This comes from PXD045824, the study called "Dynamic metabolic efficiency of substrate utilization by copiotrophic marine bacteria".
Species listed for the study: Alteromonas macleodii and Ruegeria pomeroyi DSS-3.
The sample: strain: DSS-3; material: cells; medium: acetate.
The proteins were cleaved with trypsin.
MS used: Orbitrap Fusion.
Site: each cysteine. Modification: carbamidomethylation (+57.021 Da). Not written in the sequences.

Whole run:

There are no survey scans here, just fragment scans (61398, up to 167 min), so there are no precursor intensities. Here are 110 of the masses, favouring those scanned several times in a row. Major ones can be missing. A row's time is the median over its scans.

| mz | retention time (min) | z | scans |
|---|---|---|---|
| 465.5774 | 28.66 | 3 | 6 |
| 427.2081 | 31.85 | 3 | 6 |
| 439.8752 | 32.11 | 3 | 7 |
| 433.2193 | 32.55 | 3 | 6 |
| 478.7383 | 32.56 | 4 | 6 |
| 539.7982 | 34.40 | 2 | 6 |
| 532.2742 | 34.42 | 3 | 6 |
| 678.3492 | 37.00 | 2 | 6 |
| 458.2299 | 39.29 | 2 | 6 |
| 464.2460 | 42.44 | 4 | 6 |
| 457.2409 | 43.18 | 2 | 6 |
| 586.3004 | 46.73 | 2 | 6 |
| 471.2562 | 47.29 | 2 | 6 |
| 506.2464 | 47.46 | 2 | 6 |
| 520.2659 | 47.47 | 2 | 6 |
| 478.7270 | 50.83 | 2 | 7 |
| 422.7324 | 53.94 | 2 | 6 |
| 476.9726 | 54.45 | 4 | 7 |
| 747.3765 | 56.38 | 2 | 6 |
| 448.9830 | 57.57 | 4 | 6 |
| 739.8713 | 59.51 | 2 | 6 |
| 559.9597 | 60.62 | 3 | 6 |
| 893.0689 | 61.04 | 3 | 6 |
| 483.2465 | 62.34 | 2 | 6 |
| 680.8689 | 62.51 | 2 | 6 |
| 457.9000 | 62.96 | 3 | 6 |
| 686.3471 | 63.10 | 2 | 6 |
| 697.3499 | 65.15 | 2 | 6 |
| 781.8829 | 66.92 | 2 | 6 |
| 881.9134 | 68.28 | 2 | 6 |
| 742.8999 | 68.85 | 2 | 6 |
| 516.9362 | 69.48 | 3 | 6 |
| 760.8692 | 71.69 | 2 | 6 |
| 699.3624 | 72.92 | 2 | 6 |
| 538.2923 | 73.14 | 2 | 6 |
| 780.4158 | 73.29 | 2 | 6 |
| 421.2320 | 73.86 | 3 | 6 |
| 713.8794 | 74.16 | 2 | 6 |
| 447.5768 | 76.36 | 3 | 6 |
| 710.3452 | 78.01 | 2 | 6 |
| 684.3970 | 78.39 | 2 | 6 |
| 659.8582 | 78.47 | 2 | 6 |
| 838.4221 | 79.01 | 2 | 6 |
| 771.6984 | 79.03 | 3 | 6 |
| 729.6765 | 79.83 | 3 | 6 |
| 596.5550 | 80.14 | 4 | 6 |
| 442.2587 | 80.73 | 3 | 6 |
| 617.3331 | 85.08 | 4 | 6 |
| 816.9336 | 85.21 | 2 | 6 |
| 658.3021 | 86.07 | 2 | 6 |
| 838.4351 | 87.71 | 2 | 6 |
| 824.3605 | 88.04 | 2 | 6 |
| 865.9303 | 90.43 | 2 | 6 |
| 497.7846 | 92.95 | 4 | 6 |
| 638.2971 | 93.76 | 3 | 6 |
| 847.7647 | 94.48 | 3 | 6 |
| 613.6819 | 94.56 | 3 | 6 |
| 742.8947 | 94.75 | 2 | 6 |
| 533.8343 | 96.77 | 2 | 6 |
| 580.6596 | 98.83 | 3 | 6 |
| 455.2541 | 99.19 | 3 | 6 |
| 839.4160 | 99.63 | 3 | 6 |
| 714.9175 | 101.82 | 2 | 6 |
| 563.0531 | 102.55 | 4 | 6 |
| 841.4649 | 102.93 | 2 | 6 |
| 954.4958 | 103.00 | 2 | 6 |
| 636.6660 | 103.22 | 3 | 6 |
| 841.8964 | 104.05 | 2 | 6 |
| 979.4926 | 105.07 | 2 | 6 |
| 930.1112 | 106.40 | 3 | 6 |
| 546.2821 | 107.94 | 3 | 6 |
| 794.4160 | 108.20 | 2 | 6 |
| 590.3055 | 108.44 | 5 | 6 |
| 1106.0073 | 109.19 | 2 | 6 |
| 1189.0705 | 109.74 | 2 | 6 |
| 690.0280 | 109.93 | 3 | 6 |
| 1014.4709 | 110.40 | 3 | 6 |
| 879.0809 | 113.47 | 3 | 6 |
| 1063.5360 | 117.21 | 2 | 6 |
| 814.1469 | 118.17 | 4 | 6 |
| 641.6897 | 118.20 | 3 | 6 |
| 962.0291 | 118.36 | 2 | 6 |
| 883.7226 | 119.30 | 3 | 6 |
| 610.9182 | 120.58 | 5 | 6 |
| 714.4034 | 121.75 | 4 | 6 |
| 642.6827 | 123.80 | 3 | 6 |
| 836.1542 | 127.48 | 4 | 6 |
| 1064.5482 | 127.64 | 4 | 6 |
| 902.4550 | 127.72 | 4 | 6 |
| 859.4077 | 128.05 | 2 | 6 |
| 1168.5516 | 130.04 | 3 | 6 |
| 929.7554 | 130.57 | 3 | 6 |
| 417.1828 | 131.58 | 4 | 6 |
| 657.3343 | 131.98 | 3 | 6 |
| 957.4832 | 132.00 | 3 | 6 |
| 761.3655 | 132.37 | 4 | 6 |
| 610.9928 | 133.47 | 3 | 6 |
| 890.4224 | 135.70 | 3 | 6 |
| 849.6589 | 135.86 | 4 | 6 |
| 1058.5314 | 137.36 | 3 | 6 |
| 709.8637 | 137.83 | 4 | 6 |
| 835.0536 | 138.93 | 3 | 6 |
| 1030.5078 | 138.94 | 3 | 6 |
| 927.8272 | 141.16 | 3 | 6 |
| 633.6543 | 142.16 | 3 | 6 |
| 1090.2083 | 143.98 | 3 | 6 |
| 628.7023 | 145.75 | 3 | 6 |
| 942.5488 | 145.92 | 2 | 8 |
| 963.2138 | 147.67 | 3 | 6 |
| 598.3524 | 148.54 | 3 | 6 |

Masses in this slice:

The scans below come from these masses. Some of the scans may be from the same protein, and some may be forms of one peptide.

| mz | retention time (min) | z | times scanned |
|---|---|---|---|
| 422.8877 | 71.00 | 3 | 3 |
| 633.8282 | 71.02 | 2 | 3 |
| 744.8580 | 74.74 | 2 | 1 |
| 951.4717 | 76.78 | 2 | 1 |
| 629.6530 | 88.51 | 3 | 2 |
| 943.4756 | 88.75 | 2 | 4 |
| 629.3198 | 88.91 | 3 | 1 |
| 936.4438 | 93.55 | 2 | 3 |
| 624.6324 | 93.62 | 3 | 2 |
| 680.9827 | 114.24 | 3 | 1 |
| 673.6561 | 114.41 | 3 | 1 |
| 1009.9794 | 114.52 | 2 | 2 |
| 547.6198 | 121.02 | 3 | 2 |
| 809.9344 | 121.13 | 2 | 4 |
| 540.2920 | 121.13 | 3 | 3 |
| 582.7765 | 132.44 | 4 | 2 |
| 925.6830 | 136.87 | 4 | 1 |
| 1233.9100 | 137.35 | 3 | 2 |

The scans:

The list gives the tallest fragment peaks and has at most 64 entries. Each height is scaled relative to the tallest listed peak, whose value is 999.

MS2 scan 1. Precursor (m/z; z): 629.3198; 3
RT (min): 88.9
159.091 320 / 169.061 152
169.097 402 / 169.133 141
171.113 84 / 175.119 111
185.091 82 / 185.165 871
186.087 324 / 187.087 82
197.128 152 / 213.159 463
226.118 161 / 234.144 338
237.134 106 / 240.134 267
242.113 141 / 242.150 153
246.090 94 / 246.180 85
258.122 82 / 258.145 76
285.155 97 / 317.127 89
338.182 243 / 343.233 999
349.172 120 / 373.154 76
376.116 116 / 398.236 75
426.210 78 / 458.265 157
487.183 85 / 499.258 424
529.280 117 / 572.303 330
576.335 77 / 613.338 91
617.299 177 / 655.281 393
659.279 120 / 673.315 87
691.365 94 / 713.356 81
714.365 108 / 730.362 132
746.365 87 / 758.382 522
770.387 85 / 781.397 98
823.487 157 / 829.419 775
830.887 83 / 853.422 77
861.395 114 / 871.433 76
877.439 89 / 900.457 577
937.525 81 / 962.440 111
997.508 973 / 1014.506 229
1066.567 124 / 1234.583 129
Explained peaks: 246.18 is y2 | 343.23 is y3 | 458.27 is y4 | 572.30 is y5 | 758.38 is y6 | 829.42 is y7 | 900.46 is y8 | 997.51 is y9 | 499.26 is y9²⁺ | 213.16 is b2 | 398.24 is b4 | 529.28 is b5 | 770.39 is b8-H2O | 871.43 is b9-H2O | 185.17 is a2 | 169.10 is int PA | 169.13 is int PV-CO | 171.11 is int VA | 186.09 is int AN | 197.13 is int PV | 240.13 is int PAA | 246.09 is int NM | 258.12 is int AW | 285.16 is int VAN | 317.13 is int ANM | 426.21 is int PAAW | 655.28 is int PAAWND | 159.09 is imm. W
Peptide call: IVANMTGTTPAAWNDPVK - almost certain, 99%
Protein: Sugar ABC transporter, periplasmic sugar-binding protein (SPO0379, Q5LXG2)

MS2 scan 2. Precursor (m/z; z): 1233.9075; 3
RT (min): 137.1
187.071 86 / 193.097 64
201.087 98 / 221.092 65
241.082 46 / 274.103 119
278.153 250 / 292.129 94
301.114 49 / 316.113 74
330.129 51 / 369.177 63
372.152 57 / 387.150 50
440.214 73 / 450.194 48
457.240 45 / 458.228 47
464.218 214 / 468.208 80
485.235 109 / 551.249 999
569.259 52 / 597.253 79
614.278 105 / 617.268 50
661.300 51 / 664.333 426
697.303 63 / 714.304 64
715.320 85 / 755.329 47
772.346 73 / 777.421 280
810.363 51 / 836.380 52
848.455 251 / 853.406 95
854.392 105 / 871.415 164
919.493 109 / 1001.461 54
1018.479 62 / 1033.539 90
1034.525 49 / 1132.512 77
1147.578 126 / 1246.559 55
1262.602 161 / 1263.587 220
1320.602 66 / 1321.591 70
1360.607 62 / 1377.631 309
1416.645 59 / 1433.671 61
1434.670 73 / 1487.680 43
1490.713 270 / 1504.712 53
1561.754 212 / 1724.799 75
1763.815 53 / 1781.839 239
Explained peaks: 278.15 is y2 | 464.22 is y4 | 551.25 is y5 | 664.33 is y6 | 777.42 is y7 | 848.46 is y8 | 919.49 is y9 | 1033.54 is y10 | 1147.58 is y11 | 1262.60 is y12 | 1377.63 is y13 | 1490.71 is y14 | 1561.75 is y15 | 1781.84 is y17 | 372.15 is b4 | 485.24 is b5 | 614.28 is b6 | 715.32 is b7 | 772.35 is b8 | 871.42 is b9 | 1018.48 is b10 | 1433.67 is b14 | 1504.71 is b15 | 1360.61 is y13-NH3 | 1763.82 is y17-H2O | 468.21 is b5-NH3 | 597.25 is b6-NH3 | 853.41 is b9-H2O | 854.39 is b9-NH3 | 1001.46 is b10-NH3 | 1416.65 is b14-NH3 | 1487.68 is b15-NH3 | 457.24 is a5 | 187.07 is int GE | 193.10 is int GY-CO | 201.09 is int AE | 221.09 is int GY | 274.10 is int SGE | 292.13 is int GYA | 301.11 is int GEN | 316.11 is int EEG | 330.13 is int AEE | 387.15 is int AEEG | 458.23 is int NLET | 1434.67 is b14 iso1
Peptide call: AGENLETGVFNMGLAEEGVGYALDDNNAALISGEMK - almost certain, 99%
Protein: Sugar ABC transporter, periplasmic sugar-binding protein (SPO0379, Q5LXG2)

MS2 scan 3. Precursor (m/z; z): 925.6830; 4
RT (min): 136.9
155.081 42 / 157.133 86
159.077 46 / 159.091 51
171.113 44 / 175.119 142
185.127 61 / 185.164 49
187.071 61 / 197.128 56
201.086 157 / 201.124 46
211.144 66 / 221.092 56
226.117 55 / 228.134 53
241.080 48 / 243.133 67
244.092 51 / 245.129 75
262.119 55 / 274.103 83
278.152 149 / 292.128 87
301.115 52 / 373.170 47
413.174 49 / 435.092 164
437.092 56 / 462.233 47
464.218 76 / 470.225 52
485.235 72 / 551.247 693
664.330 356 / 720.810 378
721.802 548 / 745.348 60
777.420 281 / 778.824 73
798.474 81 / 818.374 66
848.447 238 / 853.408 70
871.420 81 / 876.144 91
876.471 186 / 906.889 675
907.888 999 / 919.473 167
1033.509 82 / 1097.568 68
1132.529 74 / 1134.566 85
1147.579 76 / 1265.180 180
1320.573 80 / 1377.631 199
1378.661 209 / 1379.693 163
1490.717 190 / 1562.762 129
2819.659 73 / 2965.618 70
Same neutral mass as scan 2, at another charge and at about the same time. Shared peaks include scan 2's y4, y5, y6, y7, y8, y11, y13 and y14.
Explained peaks: 278.15 is y2 | 464.22 is y4 | 551.25 is y5 | 664.33 is y6 | 777.42 is y7 | 848.45 is y8 | 1147.58 is y11 | 1377.63 is y13 | 1490.72 is y14 | 485.24 is b5 | 871.42 is b9 | 1132.53 is b11 | 1320.57 is b13 | 853.41 is b9-H2O | 274.10 is int SGE | 292.13 is int GYA | 301.12 is int GEN
Peptide call: AGENLETGVFNMGLAEEGVGYALDDNNAALISGEMK - highly likely, 90%
Protein: Sugar ABC transporter, periplasmic sugar-binding protein (SPO0379, Q5LXG2)

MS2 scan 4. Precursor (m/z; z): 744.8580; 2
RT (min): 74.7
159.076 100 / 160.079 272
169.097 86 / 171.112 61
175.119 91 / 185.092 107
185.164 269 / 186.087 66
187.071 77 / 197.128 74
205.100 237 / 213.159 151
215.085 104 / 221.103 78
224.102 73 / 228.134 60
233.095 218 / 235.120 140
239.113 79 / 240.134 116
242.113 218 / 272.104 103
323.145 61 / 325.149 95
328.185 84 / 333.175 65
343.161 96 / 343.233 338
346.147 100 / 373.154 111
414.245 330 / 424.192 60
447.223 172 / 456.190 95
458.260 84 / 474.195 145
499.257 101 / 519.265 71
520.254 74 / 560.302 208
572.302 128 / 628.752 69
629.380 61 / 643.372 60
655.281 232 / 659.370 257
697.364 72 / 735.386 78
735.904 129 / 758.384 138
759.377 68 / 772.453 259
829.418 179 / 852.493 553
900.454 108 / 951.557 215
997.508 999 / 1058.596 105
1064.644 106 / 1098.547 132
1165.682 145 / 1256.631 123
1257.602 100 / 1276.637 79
Compared with scan 1, this peptide measures about 397.24 Da lighter. The peaks in common include scan 1's y3, y4, y5, y6, y7, y8, y9 and y9²⁺.
Explained peaks: 343.23 is y3 | 458.26 is y4 | 572.30 is y5 | 758.38 is y6 | 829.42 is y7 | 900.45 is y8 | 997.51 is y9 | 499.26 is y9²⁺ | 1098.55 is y10 | 1256.63 is y12 | 233.10 is b2 | 215.09 is b2-H2O | 272.10 is b3-H2O | 373.15 is b4-H2O | 205.10 is a2 | 240.13 is int PAA | 655.28 is int PAAWND
Peptide call: MTGTTPAAWNDPVK - almost certain, 99%
Protein: Sugar ABC transporter, periplasmic sugar-binding protein (SPO0379, Q5LXG2)

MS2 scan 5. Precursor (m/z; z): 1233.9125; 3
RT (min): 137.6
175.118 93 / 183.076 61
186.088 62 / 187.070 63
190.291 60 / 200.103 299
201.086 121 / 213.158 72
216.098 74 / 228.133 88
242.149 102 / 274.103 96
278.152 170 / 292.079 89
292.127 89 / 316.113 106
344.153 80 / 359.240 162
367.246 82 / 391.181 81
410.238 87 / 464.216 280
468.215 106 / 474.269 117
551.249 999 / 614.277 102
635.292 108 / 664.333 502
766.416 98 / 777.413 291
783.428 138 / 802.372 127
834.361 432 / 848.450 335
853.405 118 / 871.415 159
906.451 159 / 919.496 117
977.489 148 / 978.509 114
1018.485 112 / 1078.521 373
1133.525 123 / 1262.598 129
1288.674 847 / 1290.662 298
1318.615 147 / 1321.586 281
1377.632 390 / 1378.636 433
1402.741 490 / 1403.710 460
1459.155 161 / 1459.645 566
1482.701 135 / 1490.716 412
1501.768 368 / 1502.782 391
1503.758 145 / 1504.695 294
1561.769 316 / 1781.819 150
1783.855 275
Same neutral mass as scan 3, at another charge. Shared peaks include that scan's y2, y4, y5, y6, y7, y8, y13 and y14.
Explained peaks: 278.15 is y2 | 464.22 is y4 | 551.25 is y5 | 664.33 is y6 | 777.41 is y7 | 848.45 is y8 | 919.50 is y9 | 1262.60 is y12 | 1377.63 is y13 | 1490.72 is y14 | 1561.77 is y15 | 1781.82 is y17 | 614.28 is b6 | 871.42 is b9 | 1018.49 is b10 | 1504.70 is b15 | 468.22 is b5-NH3 | 853.41 is b9-H2O | 242.15 is int GLA | 274.10 is int SGE | 292.13 is int GYA | 316.11 is int EEG | 1378.64 is y13 iso1
Peptide call: AGENLETGVFNMGLAEEGVGYALDDNNAALISGEMK - highly likely, 90%
Protein: Sugar ABC transporter, periplasmic sugar-binding protein (SPO0379, Q5LXG2)
Another precursor seems to contribute: AQMCIPLRPDISDEDGSAQIVNPLTAMAMVDIAR (3+), giving 175.12 is y1 | 200.10 is b2 | 359.24 is y3 | 474.27 is y4 | 906.45 is y8 | 977.49 is y9 | 1288.67 is y12

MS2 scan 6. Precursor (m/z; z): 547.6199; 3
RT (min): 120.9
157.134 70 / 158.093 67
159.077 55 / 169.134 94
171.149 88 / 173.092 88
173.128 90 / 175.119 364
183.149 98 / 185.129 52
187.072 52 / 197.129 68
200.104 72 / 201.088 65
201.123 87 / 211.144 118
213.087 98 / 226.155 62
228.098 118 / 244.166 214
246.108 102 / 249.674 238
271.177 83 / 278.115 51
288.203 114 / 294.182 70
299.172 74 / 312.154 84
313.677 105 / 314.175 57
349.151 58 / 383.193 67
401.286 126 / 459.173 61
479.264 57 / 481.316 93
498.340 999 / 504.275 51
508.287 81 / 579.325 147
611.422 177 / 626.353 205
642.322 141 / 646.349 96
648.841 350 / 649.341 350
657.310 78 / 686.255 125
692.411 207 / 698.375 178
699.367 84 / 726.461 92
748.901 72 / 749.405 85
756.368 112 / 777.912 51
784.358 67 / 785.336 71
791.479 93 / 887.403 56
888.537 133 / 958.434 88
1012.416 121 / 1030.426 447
Explained peaks: nothing assigned
Peptide call: unassigned

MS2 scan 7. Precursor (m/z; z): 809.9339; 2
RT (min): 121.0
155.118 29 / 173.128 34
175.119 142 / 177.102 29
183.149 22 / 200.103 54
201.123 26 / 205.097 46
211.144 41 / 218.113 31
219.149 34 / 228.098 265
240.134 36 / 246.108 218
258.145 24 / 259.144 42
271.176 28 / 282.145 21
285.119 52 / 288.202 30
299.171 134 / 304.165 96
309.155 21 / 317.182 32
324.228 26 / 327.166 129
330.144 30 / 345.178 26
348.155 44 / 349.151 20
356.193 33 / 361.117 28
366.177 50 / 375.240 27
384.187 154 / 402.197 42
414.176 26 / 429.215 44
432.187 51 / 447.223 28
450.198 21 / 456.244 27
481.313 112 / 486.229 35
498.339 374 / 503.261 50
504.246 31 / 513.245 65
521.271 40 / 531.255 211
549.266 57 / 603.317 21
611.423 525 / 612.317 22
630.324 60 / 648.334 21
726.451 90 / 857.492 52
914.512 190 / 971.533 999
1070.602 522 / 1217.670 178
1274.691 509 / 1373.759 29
Explained peaks: 175.12 is y1 | 288.20 is y2 | 498.34 is y4 | 611.42 is y5 | 726.45 is y6 | 857.49 is y7 | 914.51 is y8 | 971.53 is y9 | 1070.60 is y10 | 1217.67 is y11 | 1274.69 is y12 | 1373.76 is y13 | 246.11 is b3 | 345.18 is b4 | 402.20 is b5 | 549.27 is b6 | 648.33 is b7 | 271.18 is y2-NH3 | 481.31 is y4-NH3 | 228.10 is b3-H2O | 327.17 is b4-H2O | 384.19 is b5-H2O | 531.26 is b6-H2O | 630.32 is b7-H2O | 218.11 is a3 | 317.18 is a4 | 521.27 is a6 | 173.13 is int TV-CO | 177.10 is int GF-CO | 183.15 is int IP-CO | 201.12 is int TV | 205.10 is int GF | 211.14 is int IP | 240.13 is int GTV-H2O | 258.15 is int GTV | 304.17 is int VGF | 324.23 is int IPL | 361.12 is int GGMD
Peptide call: SGTVGFVGGMDIPLIR - almost certain, 99%
Protein: Sugar ABC transporter, periplasmic sugar-binding protein (SPO0379, Q5LXG2)

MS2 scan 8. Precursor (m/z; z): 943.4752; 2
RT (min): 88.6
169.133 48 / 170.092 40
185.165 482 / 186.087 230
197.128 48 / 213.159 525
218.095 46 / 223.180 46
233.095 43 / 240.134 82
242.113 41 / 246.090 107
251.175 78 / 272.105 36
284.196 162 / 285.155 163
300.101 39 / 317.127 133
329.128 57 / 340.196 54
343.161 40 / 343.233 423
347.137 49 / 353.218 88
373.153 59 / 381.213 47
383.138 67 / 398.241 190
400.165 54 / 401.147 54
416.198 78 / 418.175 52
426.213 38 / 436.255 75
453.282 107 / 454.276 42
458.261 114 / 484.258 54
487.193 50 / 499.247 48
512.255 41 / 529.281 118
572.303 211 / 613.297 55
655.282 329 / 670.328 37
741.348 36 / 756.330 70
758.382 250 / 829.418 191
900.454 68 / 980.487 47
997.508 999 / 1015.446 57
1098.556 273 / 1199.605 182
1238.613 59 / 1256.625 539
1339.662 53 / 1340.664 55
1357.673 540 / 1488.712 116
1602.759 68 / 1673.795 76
Same neutral mass as scan 1, in a different charge state and at about the same time. Shared peaks include scan 1's b5, y3, y4, y5, y6, y7, y8 and y9.
Explained peaks: 343.23 is y3 | 458.26 is y4 | 572.30 is y5 | 758.38 is y6 | 829.42 is y7 | 900.45 is y8 | 997.51 is y9 | 1098.56 is y10 | 1199.61 is y11 | 1256.63 is y12 | 1357.67 is y13 | 1488.71 is y14 | 1602.76 is y15 | 1673.80 is y16 | 213.16 is b2 | 284.20 is b3 | 398.24 is b4 | 529.28 is b5 | 741.35 is y6-NH3 | 980.49 is y9-NH3 | 1238.61 is y12-H2O | 1339.66 is y13-H2O | 381.21 is b4-NH3 | 512.26 is b5-NH3 | 613.30 is b6-NH3 | 670.33 is b7-NH3 | 185.17 is a2 | 169.13 is int PV-CO | 186.09 is int AN | 197.13 is int PV | 218.10 is int NM-CO | 233.10 is int MT | 240.13 is int PAA | 246.09 is int NM | 285.16 is int VAN | 317.13 is int ANM | 329.13 is int NMT-H2O | 347.14 is int NMT | 416.20 is int VANM | 418.18 is int ANMT | 426.21 is int PAAW | 487.19 is int AWND | 655.28 is int PAAWND | 1340.66 is y13-H2O iso1
Peptide call: IVANMTGTTPAAWNDPVK - almost certain, 99%
Protein: Sugar ABC transporter, periplasmic sugar-binding protein (SPO0379, Q5LXG2)

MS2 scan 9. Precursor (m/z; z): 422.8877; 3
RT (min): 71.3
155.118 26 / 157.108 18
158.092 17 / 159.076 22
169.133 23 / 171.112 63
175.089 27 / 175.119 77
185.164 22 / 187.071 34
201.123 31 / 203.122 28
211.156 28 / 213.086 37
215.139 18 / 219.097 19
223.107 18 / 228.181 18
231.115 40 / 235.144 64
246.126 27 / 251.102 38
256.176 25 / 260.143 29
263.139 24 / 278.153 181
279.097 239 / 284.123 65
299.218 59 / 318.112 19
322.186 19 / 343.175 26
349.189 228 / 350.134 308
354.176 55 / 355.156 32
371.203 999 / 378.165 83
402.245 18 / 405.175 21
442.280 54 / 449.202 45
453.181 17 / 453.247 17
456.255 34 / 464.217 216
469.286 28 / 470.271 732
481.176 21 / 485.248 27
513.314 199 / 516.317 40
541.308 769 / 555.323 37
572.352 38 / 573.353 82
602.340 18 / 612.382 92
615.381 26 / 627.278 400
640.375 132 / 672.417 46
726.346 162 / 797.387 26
Explained peaks: 278.15 is y2 | 349.19 is y3 | 464.22 is y4 | 627.28 is y5 | 726.35 is y6 | 797.39 is y7 | 256.18 is b2 | 371.20 is b3 | 470.27 is b4 | 541.31 is b5 | 640.38 is b6 | 260.14 is y2-H2O | 354.18 is b3-NH3 | 453.25 is b4-NH3 | 228.18 is a2 | 513.31 is a5 | 612.38 is a6 | 159.08 is int DA-CO | 171.11 is int VA | 187.07 is int DA | 235.14 is int VY-CO | 251.10 is int YD-CO | 263.14 is int VY | 279.10 is int YD | 318.11 is int DAM | 350.13 is int YDA | 378.17 is int VYD | 449.20 is int AVYD | 481.18 is int YDAM
Peptide call: RVDVAVYDAMK - almost certain, 99%
Protein: Sugar ABC transporter, periplasmic sugar-binding protein (SPO0379, Q5LXG2)

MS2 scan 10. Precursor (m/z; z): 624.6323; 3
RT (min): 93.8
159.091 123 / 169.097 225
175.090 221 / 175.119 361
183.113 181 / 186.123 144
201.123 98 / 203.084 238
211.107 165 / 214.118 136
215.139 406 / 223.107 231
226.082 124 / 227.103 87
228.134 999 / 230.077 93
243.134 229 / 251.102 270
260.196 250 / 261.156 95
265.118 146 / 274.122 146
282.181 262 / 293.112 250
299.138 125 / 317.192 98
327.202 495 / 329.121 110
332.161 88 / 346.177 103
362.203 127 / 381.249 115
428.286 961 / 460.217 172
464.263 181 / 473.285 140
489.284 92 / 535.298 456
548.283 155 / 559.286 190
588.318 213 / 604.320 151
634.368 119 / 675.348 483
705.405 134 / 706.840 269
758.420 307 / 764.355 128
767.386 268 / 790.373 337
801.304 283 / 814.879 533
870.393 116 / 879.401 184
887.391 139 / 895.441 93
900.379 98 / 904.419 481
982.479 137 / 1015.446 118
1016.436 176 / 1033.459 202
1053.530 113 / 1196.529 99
Explained peaks: 260.20 is y2 | 428.29 is y4 | 588.32 is y5 | 675.35 is y6 | 790.37 is y7 | 904.42 is y8 | 1033.46 is y9 | 1196.53 is y10 | 228.13 is b2 | 327.20 is b3 | 887.39 is y8-NH3 | 1015.45 is y9-H2O | 1016.44 is y9-NH3 | 211.11 is b2-NH3 | 282.18 is int PAL
Peptide call: LNVVSYYENDSCPALK - almost certain, 99%
Protein: Sugar ABC transporter, periplasmic sugar-binding protein (SPO0379, Q5LXG2)

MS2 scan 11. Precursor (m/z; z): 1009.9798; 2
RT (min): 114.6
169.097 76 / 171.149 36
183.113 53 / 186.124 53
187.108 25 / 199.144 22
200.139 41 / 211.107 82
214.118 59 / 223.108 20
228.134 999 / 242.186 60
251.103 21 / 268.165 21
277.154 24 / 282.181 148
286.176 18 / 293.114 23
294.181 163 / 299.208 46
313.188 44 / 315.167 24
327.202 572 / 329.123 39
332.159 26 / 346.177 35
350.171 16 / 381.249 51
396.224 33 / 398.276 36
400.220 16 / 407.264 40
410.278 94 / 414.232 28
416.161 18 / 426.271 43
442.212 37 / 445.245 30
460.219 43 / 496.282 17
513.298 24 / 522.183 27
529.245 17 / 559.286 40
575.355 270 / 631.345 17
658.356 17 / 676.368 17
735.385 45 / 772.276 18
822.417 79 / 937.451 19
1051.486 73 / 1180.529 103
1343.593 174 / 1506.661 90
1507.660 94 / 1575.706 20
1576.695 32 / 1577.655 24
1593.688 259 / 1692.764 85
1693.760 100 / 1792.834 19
Relative to scan 10, the neutral mass is about 147.07 Da heavier. Recurring here: that scan's b2 and b3. Shifted by that mass: scan 10's y2 to 407.26 (y3 here), y4 to 575.36 (y5 here), y5 to 735.39 (y6 here), y6 to 822.42 (y7 here), y7 to 937.45 (y8 here).
Explained peaks: 294.18 is y2 | 407.26 is y3 | 575.36 is y5 | 735.39 is y6 | 822.42 is y7 | 937.45 is y8 | 1051.49 is y9 | 1180.53 is y10 | 1343.59 is y11 | 1506.66 is y12 | 1593.69 is y13 | 1692.76 is y14 | 228.13 is b2 | 327.20 is b3 | 426.27 is b4 | 513.30 is b5 | 676.37 is b6 | 277.15 is y2-NH3 | 460.22 is y8-H2O²⁺ | 211.11 is b2-NH3 | 496.28 is b5-NH3 | 658.36 is b6-H2O | 200.14 is a2 | 299.21 is a3 | 398.28 is a4 | 169.10 is int PA | 171.15 is int VV-CO | 186.12 is int NV-CO | 187.11 is int VS | 199.14 is int VV | 214.12 is int NV | 223.11 is int SY-CO | 242.19 is int LK | 251.10 is int SY | 268.17 is int VVS-H2O | 282.18 is int PAL | 286.18 is int VVS | 293.11 is int YE | 313.19 is int NVV | 332.16 is int VSY-H2O | 350.17 is int VSY | 400.22 is int NVVS | 410.28 is int PALK | 416.16 is int SCPA | 442.21 is int CPAL | 522.18 is int YEND | 1507.66 is y12 iso1 | 1693.76 is y14 iso1
Peptide call: LNVVSYYENDSCPALKF - almost certain, 99%
Protein: Sugar ABC transporter, periplasmic sugar-binding protein (SPO0379, Q5LXG2)

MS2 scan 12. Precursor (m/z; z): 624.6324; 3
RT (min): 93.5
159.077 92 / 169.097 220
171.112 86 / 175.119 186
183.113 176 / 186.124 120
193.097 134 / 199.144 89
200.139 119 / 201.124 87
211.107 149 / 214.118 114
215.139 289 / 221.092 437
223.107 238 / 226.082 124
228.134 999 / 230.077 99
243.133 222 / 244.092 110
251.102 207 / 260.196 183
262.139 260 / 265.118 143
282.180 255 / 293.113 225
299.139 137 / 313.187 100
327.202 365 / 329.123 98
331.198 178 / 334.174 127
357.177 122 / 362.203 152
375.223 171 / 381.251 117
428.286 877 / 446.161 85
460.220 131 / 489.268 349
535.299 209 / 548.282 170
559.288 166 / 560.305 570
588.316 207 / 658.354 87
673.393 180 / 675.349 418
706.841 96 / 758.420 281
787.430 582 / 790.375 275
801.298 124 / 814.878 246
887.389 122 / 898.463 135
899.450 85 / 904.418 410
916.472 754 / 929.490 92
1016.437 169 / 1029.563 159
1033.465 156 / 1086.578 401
Same precursor as scan 10 and at about the same time. The peaks in common include that scan's b3, y2, y4, y5, y6, y7, y8 and y9.
Explained peaks: 260.20 is y2 | 428.29 is y4 | 588.32 is y5 | 675.35 is y6 | 790.38 is y7 | 904.42 is y8 | 1033.47 is y9 | 228.13 is b2 | 327.20 is b3 | 887.39 is y8-NH3 | 1016.44 is y9-NH3 | 211.11 is b2-NH3 | 658.35 is b6-H2O | 200.14 is a2 | 282.18 is int PAL | 313.19 is int NVV
Peptide call: LNVVSYYENDSCPALK - almost certain, 99%
Protein: Sugar ABC transporter, periplasmic sugar-binding protein (SPO0379, Q5LXG2)

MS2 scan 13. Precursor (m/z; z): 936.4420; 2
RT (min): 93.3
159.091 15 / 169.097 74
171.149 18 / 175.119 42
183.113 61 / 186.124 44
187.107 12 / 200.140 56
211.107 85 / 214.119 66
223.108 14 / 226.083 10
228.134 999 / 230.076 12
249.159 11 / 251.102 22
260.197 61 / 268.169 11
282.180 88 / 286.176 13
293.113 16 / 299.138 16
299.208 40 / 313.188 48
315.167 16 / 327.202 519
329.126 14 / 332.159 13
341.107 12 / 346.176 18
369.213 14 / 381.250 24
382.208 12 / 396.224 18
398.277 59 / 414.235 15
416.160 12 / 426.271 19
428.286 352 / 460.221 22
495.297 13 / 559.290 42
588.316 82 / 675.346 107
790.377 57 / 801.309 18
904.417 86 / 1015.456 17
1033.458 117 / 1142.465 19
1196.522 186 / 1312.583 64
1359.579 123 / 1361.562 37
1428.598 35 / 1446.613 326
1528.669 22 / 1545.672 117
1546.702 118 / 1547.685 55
The same neutral mass as scan 10, at another charge. The peaks in common include scan 10's y2, y4, y5, y6, y7, y8, y9 and y10.
Explained peaks: 260.20 is y2 | 428.29 is y4 | 588.32 is y5 | 675.35 is y6 | 790.38 is y7 | 904.42 is y8 | 1033.46 is y9 | 1196.52 is y10 | 1359.58 is y11 | 1446.61 is y12 | 1545.67 is y13 | 228.13 is b2 | 327.20 is b3 | 426.27 is b4 | 1015.46 is y9-H2O | 1428.60 is y12-H2O | 1528.67 is y13-NH3 | 211.11 is b2-NH3 | 495.30 is b5-H2O | 200.14 is a2 | 299.21 is a3 | 398.28 is a4 | 169.10 is int PA | 186.12 is int NV-CO | 187.11 is int VS | 214.12 is int NV | 223.11 is int SY-CO | 230.08 is int ND | 251.10 is int SY | 282.18 is int PAL | 286.18 is int VVS | 293.11 is int YE | 313.19 is int NVV | 329.13 is int CPA | 416.16 is int SCPA
Peptide call: LNVVSYYENDSCPALK - almost certain, 99%
Protein: Sugar ABC transporter, periplasmic sugar-binding protein (SPO0379, Q5LXG2)

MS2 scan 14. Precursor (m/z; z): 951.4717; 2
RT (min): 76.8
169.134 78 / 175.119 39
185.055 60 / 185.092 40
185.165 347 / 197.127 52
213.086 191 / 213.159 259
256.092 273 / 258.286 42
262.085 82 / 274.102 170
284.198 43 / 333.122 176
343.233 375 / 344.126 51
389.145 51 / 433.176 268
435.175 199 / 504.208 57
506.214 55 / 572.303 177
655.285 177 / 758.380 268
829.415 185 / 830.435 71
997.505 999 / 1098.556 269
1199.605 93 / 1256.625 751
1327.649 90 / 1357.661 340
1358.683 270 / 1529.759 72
Compared with scan 1, the neutral mass is about 15.99 Da heavier. The peaks in common include that scan's b2, y3, y5, y6, y7 and y9.
Explained peaks: 343.23 is y3 | 572.30 is y5 | 758.38 is y6 | 829.42 is y7 | 997.51 is y9 | 1098.56 is y10 | 1199.61 is y11 | 1256.63 is y12 | 1357.66 is y13 | 213.16 is b2 | 284.20 is b3 | 185.17 is a2 | 169.13 is int PV-CO | 185.09 is int DP-CO | 197.13 is int PV | 213.09 is int DP | 262.09 is int NM[+15.9949] | 333.12 is int ANM[+15.9949] | 655.29 is int PAAWND
Peptide call: IVANM[+15.9949]TGTTPAAWNDPVK - almost certain, 99%
Protein: Sugar ABC transporter, periplasmic sugar-binding protein (SPO0379, Q5LXG2)

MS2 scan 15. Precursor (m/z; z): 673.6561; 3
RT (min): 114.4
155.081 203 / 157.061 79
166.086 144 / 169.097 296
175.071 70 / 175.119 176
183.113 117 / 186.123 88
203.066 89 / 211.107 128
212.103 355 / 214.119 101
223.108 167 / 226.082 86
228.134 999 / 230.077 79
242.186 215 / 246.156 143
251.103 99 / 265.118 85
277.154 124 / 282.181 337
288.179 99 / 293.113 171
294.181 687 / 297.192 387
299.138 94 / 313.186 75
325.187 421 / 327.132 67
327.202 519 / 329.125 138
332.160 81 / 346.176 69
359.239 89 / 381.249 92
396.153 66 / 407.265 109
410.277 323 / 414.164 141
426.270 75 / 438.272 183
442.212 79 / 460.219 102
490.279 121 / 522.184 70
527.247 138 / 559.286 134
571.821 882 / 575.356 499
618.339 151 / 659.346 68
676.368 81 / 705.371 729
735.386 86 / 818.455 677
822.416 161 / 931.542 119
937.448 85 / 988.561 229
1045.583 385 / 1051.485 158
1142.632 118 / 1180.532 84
Same neutral mass as scan 11, at another charge and at about the same time. The peaks in common include that scan's y2, y3, y5, y6, y7, y8, y9 and y10.
Explained peaks: 166.09 is y1 | 294.18 is y2 | 407.27 is y3 | 575.36 is y5 | 288.18 is y5²⁺ | 735.39 is y6 | 822.42 is y7 | 937.45 is y8 | 1051.49 is y9 | 1180.53 is y10 | 228.13 is b2 | 327.20 is b3 | 426.27 is b4 | 676.37 is b6 | 277.15 is y2-NH3 | 460.22 is y8-H2O²⁺ | 211.11 is b2-NH3 | 659.35 is b6-NH3 | 282.18 is int PAL | 313.19 is int NVV | 410.28 is int PALK | 442.21 is int CPAL | 522.18 is int YEND
Peptide call: LNVVSYYENDSCPALKF - almost certain, 99%
Protein: Sugar ABC transporter, periplasmic sugar-binding protein (SPO0379, Q5LXG2)
Another precursor seems to contribute: SDPGGLLSQMLAR (2+), giving 175.12 is y1 | 203.07 is b2 | 246.16 is y2 | 359.24 is y3 | 414.16 is b5 | 490.28 is y4 | 527.25 is b6 | 618.34 is y5 | 705.37 is y6 | 818.46 is y7 | 931.54 is y8 | 988.56 is y9 | 1045.58 is y10 | 1142.63 is y11

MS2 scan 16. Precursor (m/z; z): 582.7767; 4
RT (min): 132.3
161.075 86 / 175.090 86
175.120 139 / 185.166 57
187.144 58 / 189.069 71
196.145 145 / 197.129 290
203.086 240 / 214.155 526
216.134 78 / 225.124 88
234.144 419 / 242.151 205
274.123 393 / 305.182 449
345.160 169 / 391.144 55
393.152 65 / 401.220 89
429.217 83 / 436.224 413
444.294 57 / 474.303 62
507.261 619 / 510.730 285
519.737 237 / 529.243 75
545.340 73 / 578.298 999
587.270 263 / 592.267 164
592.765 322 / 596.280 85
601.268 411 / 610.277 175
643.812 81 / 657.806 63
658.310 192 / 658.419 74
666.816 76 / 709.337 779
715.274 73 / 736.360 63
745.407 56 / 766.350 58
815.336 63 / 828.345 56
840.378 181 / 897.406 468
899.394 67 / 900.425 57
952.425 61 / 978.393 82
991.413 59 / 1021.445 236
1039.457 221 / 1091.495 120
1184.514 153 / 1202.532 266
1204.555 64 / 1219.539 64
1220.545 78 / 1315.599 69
Explained peaks: 234.14 is y2 | 305.18 is y3 | 436.22 is y4 | 507.26 is y5 | 578.30 is y6 | 709.34 is y7 | 840.38 is y8 | 897.41 is y9 | 242.15 is b2 | 1219.54 is b11 | 610.28 is b11²⁺ | 666.82 is b12²⁺ | 1091.50 is b21²⁺ | 216.13 is y2-H2O | 225.12 is b2-NH3 | 429.22 is b4-NH3 | 766.35 is b7-NH3 | 952.43 is b9-NH3 | 1039.46 is b10-NH3 | 519.74 is b10-H2O²⁺ | 601.27 is b11-H2O²⁺ | 1315.60 is b12-NH3 | 657.81 is b12-H2O²⁺ | 658.31 is b12-NH3²⁺ | 214.16 is a2 | 161.08 is int GM-CO | 175.09 is int MA-CO | 189.07 is int GM | 203.09 is int MA | 274.12 is int MAA | 345.16 is int AAMA | 401.22 is int LVGM | 1220.55 is b11 iso1
Peptide call: QIGFAEHEGSYLVGMMAAMASK - almost certain, 99%
Protein: Sugar ABC transporter, periplasmic sugar-binding protein (SPO0379, Q5LXG2)

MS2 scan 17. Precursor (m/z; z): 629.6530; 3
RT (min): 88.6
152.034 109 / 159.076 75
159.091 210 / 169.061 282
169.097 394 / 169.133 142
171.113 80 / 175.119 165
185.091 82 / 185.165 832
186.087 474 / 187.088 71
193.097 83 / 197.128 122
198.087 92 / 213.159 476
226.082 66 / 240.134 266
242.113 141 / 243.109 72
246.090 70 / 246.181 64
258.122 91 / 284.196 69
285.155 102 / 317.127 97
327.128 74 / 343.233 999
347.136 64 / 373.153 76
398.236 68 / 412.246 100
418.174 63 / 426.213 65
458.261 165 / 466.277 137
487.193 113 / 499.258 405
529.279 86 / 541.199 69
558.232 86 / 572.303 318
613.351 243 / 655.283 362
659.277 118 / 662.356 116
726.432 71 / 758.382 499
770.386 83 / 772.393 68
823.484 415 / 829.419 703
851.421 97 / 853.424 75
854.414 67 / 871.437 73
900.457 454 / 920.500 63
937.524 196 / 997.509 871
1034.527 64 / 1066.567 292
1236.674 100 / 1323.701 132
Explained peaks: 246.18 is y2 | 343.23 is y3 | 458.26 is y4 | 572.30 is y5 | 758.38 is y6 | 829.42 is y7 | 900.46 is y8 | 997.51 is y9 | 499.26 is y9²⁺ | 213.16 is b2 | 284.20 is b3 | 398.24 is b4 | 529.28 is b5 | 770.39 is b8-H2O | 871.44 is b9-H2O | 185.17 is a2 | 159.08 is int TG | 169.10 is int PA | 169.13 is int PV-CO | 171.11 is int VA | 186.09 is int AN | 197.13 is int PV | 240.13 is int PAA | 246.09 is int NM | 258.12 is int AW | 285.16 is int VAN | 317.13 is int ANM | 327.13 is int NDP | 347.14 is int NMT | 418.17 is int ANMT | 426.21 is int PAAW | 487.19 is int AWND | 655.28 is int PAAWND | 159.09 is imm. W
Peptide call: IVANMTGTTPAAWNDPVK as its M+1 isotope - almost certain, 99%
Protein: Sugar ABC transporter, periplasmic sugar-binding protein (SPO0379, Q5LXG2)

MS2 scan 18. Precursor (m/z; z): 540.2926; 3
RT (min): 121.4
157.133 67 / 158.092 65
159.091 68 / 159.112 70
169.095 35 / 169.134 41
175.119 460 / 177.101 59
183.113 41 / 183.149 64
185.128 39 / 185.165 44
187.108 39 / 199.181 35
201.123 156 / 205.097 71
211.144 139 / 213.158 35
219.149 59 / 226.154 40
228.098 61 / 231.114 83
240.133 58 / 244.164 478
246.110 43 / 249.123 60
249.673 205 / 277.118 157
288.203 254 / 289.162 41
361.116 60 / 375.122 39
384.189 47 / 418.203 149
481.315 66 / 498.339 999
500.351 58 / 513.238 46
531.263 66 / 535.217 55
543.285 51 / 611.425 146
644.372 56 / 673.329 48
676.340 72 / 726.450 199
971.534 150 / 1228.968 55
The same neutral mass as scan 7, in a different charge state and at about the same time. The peaks in common include that scan's b3, y1, y2, y4, y5, y6 and y9.
Explained peaks: 175.12 is y1 | 288.20 is y2 | 498.34 is y4 | 249.67 is y4²⁺ | 611.43 is y5 | 726.45 is y6 | 971.53 is y9 | 246.11 is b3 | 158.09 is y1-NH3 | 481.32 is y4-NH3 | 228.10 is b3-H2O | 384.19 is b5-H2O | 177.10 is int GF-CO | 183.11 is int TV-H2O | 183.15 is int IP-CO | 201.12 is int TV | 205.10 is int GF | 211.14 is int IP | 361.12 is int GGMD
Peptide call: SGTVGFVGGMDIPLIR - highly likely, 90%
Protein: Sugar ABC transporter, periplasmic sugar-binding protein (SPO0379, Q5LXG2)

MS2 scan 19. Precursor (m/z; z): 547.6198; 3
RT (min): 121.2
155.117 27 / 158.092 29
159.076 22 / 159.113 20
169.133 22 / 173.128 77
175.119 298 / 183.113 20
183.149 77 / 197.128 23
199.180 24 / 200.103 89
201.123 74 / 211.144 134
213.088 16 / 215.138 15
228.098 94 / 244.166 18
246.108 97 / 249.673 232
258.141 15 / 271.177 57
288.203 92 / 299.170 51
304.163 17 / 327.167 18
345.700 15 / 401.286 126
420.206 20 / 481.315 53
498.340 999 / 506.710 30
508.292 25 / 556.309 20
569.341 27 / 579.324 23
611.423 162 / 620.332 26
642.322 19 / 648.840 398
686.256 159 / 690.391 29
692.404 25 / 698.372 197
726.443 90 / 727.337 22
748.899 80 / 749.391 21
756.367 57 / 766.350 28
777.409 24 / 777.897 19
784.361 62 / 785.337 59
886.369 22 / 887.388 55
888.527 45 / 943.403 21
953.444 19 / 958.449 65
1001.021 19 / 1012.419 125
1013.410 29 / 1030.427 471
Explained peaks: nothing assigned
Peptide call: none found

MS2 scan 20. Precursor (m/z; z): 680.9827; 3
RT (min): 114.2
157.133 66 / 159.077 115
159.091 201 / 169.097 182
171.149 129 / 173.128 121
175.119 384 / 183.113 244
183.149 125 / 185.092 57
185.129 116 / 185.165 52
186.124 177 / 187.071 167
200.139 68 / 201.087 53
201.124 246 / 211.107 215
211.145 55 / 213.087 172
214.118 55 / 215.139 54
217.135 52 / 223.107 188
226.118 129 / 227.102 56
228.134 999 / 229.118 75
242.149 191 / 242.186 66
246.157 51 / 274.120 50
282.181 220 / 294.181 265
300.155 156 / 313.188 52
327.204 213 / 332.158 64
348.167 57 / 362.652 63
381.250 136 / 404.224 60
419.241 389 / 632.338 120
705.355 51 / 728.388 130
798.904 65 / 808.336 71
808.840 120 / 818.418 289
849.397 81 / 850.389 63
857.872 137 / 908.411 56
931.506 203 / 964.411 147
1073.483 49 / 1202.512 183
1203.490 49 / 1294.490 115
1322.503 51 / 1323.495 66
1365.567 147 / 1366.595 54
Compared with scan 15, the neutral mass is about 21.98 Da heavier. The peaks in common include scan 15's b2, b3 and y2. Shifted by that mass: scan 15's y9 to 1073.48, y10 to 1202.51.
Explained peaks: 294.18 is y2 | 1073.48 is y9 | 1202.51 is y10 | 1365.57 is y11 | 808.34 is y13²⁺ | 857.87 is y14²⁺ | 964.41 is y16²⁺ | 228.13 is b2 | 327.20 is b3 | 211.11 is b2-NH3 | 200.14 is a2 | 282.18 is int PAL | 313.19 is int NVV | 808.84 is y13²⁺ iso1
Peptide call: LNVVSYYENDSCPALKF with a sodium ion in place of a proton (+21.982 Da); the site is not settled - highly likely, 90%
Protein: Sugar ABC transporter, periplasmic sugar-binding protein (SPO0379, Q5LXG2)

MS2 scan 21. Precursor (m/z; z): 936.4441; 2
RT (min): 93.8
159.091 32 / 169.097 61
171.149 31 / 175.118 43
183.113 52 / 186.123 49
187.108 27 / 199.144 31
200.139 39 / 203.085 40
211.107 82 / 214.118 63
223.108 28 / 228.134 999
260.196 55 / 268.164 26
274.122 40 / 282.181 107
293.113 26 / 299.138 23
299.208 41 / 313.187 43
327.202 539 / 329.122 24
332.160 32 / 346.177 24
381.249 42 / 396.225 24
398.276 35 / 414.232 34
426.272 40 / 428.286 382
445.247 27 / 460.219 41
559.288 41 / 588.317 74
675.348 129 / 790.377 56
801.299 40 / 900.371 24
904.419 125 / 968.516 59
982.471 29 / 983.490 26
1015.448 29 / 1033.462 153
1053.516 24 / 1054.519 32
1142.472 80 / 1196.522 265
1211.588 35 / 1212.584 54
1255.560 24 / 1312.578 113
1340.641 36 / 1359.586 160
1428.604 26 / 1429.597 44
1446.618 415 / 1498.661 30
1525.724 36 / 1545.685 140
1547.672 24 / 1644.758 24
Same neutral mass as scan 10, at another charge and at about the same time. Shared peaks include that scan's y2, y4, y5, y6, y7, y8, y9 and y10.
Explained peaks: 260.20 is y2 | 428.29 is y4 | 588.32 is y5 | 675.35 is y6 | 790.38 is y7 | 904.42 is y8 | 1033.46 is y9 | 1196.52 is y10 | 1359.59 is y11 | 1446.62 is y12 | 1545.69 is y13 | 1644.76 is y14 | 228.13 is b2 | 327.20 is b3 | 426.27 is b4 | 1015.45 is y9-H2O | 1428.60 is y12-H2O | 1429.60 is y12-NH3 | 211.11 is b2-NH3 | 200.14 is a2 | 299.21 is a3 | 398.28 is a4 | 169.10 is int PA | 171.15 is int VV-CO | 186.12 is int NV-CO | 187.11 is int VS | 199.14 is int VV | 214.12 is int NV | 282.18 is int PAL | 293.11 is int YE | 313.19 is int NVV
Peptide call: LNVVSYYENDSCPALK - almost certain, 99%
Protein: Sugar ABC transporter, periplasmic sugar-binding protein (SPO0379, Q5LXG2)

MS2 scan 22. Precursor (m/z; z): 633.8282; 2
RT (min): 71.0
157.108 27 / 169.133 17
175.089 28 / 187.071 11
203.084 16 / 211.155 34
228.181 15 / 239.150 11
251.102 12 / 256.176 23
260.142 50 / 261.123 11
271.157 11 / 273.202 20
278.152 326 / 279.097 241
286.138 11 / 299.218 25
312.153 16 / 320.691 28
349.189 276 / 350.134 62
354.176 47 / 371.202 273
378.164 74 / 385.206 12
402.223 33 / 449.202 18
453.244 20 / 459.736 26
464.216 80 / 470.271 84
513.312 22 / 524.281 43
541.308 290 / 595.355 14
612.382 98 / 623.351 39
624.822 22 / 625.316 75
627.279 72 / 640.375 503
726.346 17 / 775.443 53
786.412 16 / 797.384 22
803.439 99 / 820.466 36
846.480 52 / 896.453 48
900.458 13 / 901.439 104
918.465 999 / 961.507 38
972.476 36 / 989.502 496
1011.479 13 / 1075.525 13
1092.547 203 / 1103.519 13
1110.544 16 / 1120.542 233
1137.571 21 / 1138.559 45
Same neutral mass as scan 9, at another charge and at about the same time. Recurring here: that scan's b5, b6, y2, y3, y4, y5, y6 and y7.
Explained peaks: 278.15 is y2 | 349.19 is y3 | 464.22 is y4 | 627.28 is y5 | 726.35 is y6 | 797.38 is y7 | 896.45 is y8 | 1011.48 is y9 | 1110.54 is y10 | 256.18 is b2 | 371.20 is b3 | 470.27 is b4 | 541.31 is b5 | 271.16 is b5²⁺ | 640.38 is b6 | 320.69 is b6²⁺ | 803.44 is b7 | 402.22 is b7²⁺ | 918.47 is b8 | 459.74 is b8²⁺ | 989.50 is b9 | 1120.54 is b10 | 260.14 is y2-H2O | 261.12 is y2-NH3 | 239.15 is b2-NH3 | 354.18 is b3-NH3 | 453.24 is b4-NH3 | 524.28 is b5-NH3 | 623.35 is b6-NH3 | 786.41 is b7-NH3 | 900.46 is b8-H2O | 901.44 is b8-NH3 | 972.48 is b9-NH3 | 1103.52 is b10-NH3 | 228.18 is a2 | 513.31 is a5 | 612.38 is a6 | 775.44 is a7 | 961.51 is a9 | 1092.55 is a10 | 624.82 is parent-H2O²⁺ | 625.32 is parent-NH3²⁺ | 175.09 is int AM-CO | 187.07 is int DA | 203.08 is int AM | 251.10 is int YD-CO | 279.10 is int YD | 286.14 is int DVA | 350.13 is int YDA | 378.16 is int VYD | 385.21 is int VDVA | 449.20 is int AVYD
Peptide call: RVDVAVYDAMK - almost certain, 99%
Protein: Sugar ABC transporter, periplasmic sugar-binding protein (SPO0379, Q5LXG2)

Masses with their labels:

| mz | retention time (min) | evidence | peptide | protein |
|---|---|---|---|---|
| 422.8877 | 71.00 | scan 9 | RVDVAVYDAMK | Sugar ABC transporter, periplasmic sugar-binding protein (Q5LXG2) |
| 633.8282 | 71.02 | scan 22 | RVDVAVYDAMK | Sugar ABC transporter, periplasmic sugar-binding protein (Q5LXG2) |
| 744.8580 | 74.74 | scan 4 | MTGTTPAAWNDPVK | Sugar ABC transporter, periplasmic sugar-binding protein (Q5LXG2) |
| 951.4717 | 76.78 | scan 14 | IVANM[+15.9949]TGTTPAAWNDPVK | Sugar ABC transporter, periplasmic sugar-binding protein (Q5LXG2) |
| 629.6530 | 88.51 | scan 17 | IVANMTGTTPAAWNDPVK as its M+1 isotope | Sugar ABC transporter, periplasmic sugar-binding protein (Q5LXG2) |
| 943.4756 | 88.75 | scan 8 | IVANMTGTTPAAWNDPVK | Sugar ABC transporter, periplasmic sugar-binding protein (Q5LXG2) |
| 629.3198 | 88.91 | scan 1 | IVANMTGTTPAAWNDPVK | Sugar ABC transporter, periplasmic sugar-binding protein (Q5LXG2) |
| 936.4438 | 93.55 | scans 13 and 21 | LNVVSYYENDSCPALK | Sugar ABC transporter, periplasmic sugar-binding protein (Q5LXG2) |
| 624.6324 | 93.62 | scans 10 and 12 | LNVVSYYENDSCPALK | Sugar ABC transporter, periplasmic sugar-binding protein (Q5LXG2) |
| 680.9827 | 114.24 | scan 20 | LNVVSYYENDSCPALKF + a sodium ion in place of a proton (+21.982 Da) (site open) | Sugar ABC transporter, periplasmic sugar-binding protein (Q5LXG2) |
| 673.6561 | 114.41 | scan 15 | LNVVSYYENDSCPALKF | Sugar ABC transporter, periplasmic sugar-binding protein (Q5LXG2) |
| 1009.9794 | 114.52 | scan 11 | LNVVSYYENDSCPALKF | Sugar ABC transporter, periplasmic sugar-binding protein (Q5LXG2) |
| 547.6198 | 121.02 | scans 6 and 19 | unknown | - |
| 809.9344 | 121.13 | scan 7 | SGTVGFVGGMDIPLIR | Sugar ABC transporter, periplasmic sugar-binding protein (Q5LXG2) |
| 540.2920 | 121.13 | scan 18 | SGTVGFVGGMDIPLIR | Sugar ABC transporter, periplasmic sugar-binding protein (Q5LXG2) |
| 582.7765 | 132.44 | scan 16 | QIGFAEHEGSYLVGMMAAMASK | Sugar ABC transporter, periplasmic sugar-binding protein (Q5LXG2) |
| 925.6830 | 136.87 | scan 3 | AGENLETGVFNMGLAEEGVGYALDDNNAALISGEMK | Sugar ABC transporter, periplasmic sugar-binding protein (Q5LXG2) |
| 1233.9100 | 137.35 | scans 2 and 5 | AGENLETGVFNMGLAEEGVGYALDDNNAALISGEMK | Sugar ABC transporter, periplasmic sugar-binding protein (Q5LXG2) |

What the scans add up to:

- Scans 1, 2, 3, 4, 5, 7, 8, 9, 10, 11, 12, 13, 14, 15, 16, 17, 18, 20, 21 and 22: 8 peptides of Sugar ABC transporter, periplasmic sugar-binding protein (SPO0379, Q5LXG2). These scans cover residues 122-159, 178-195, 255-301 and 316-332 of its 332 residues.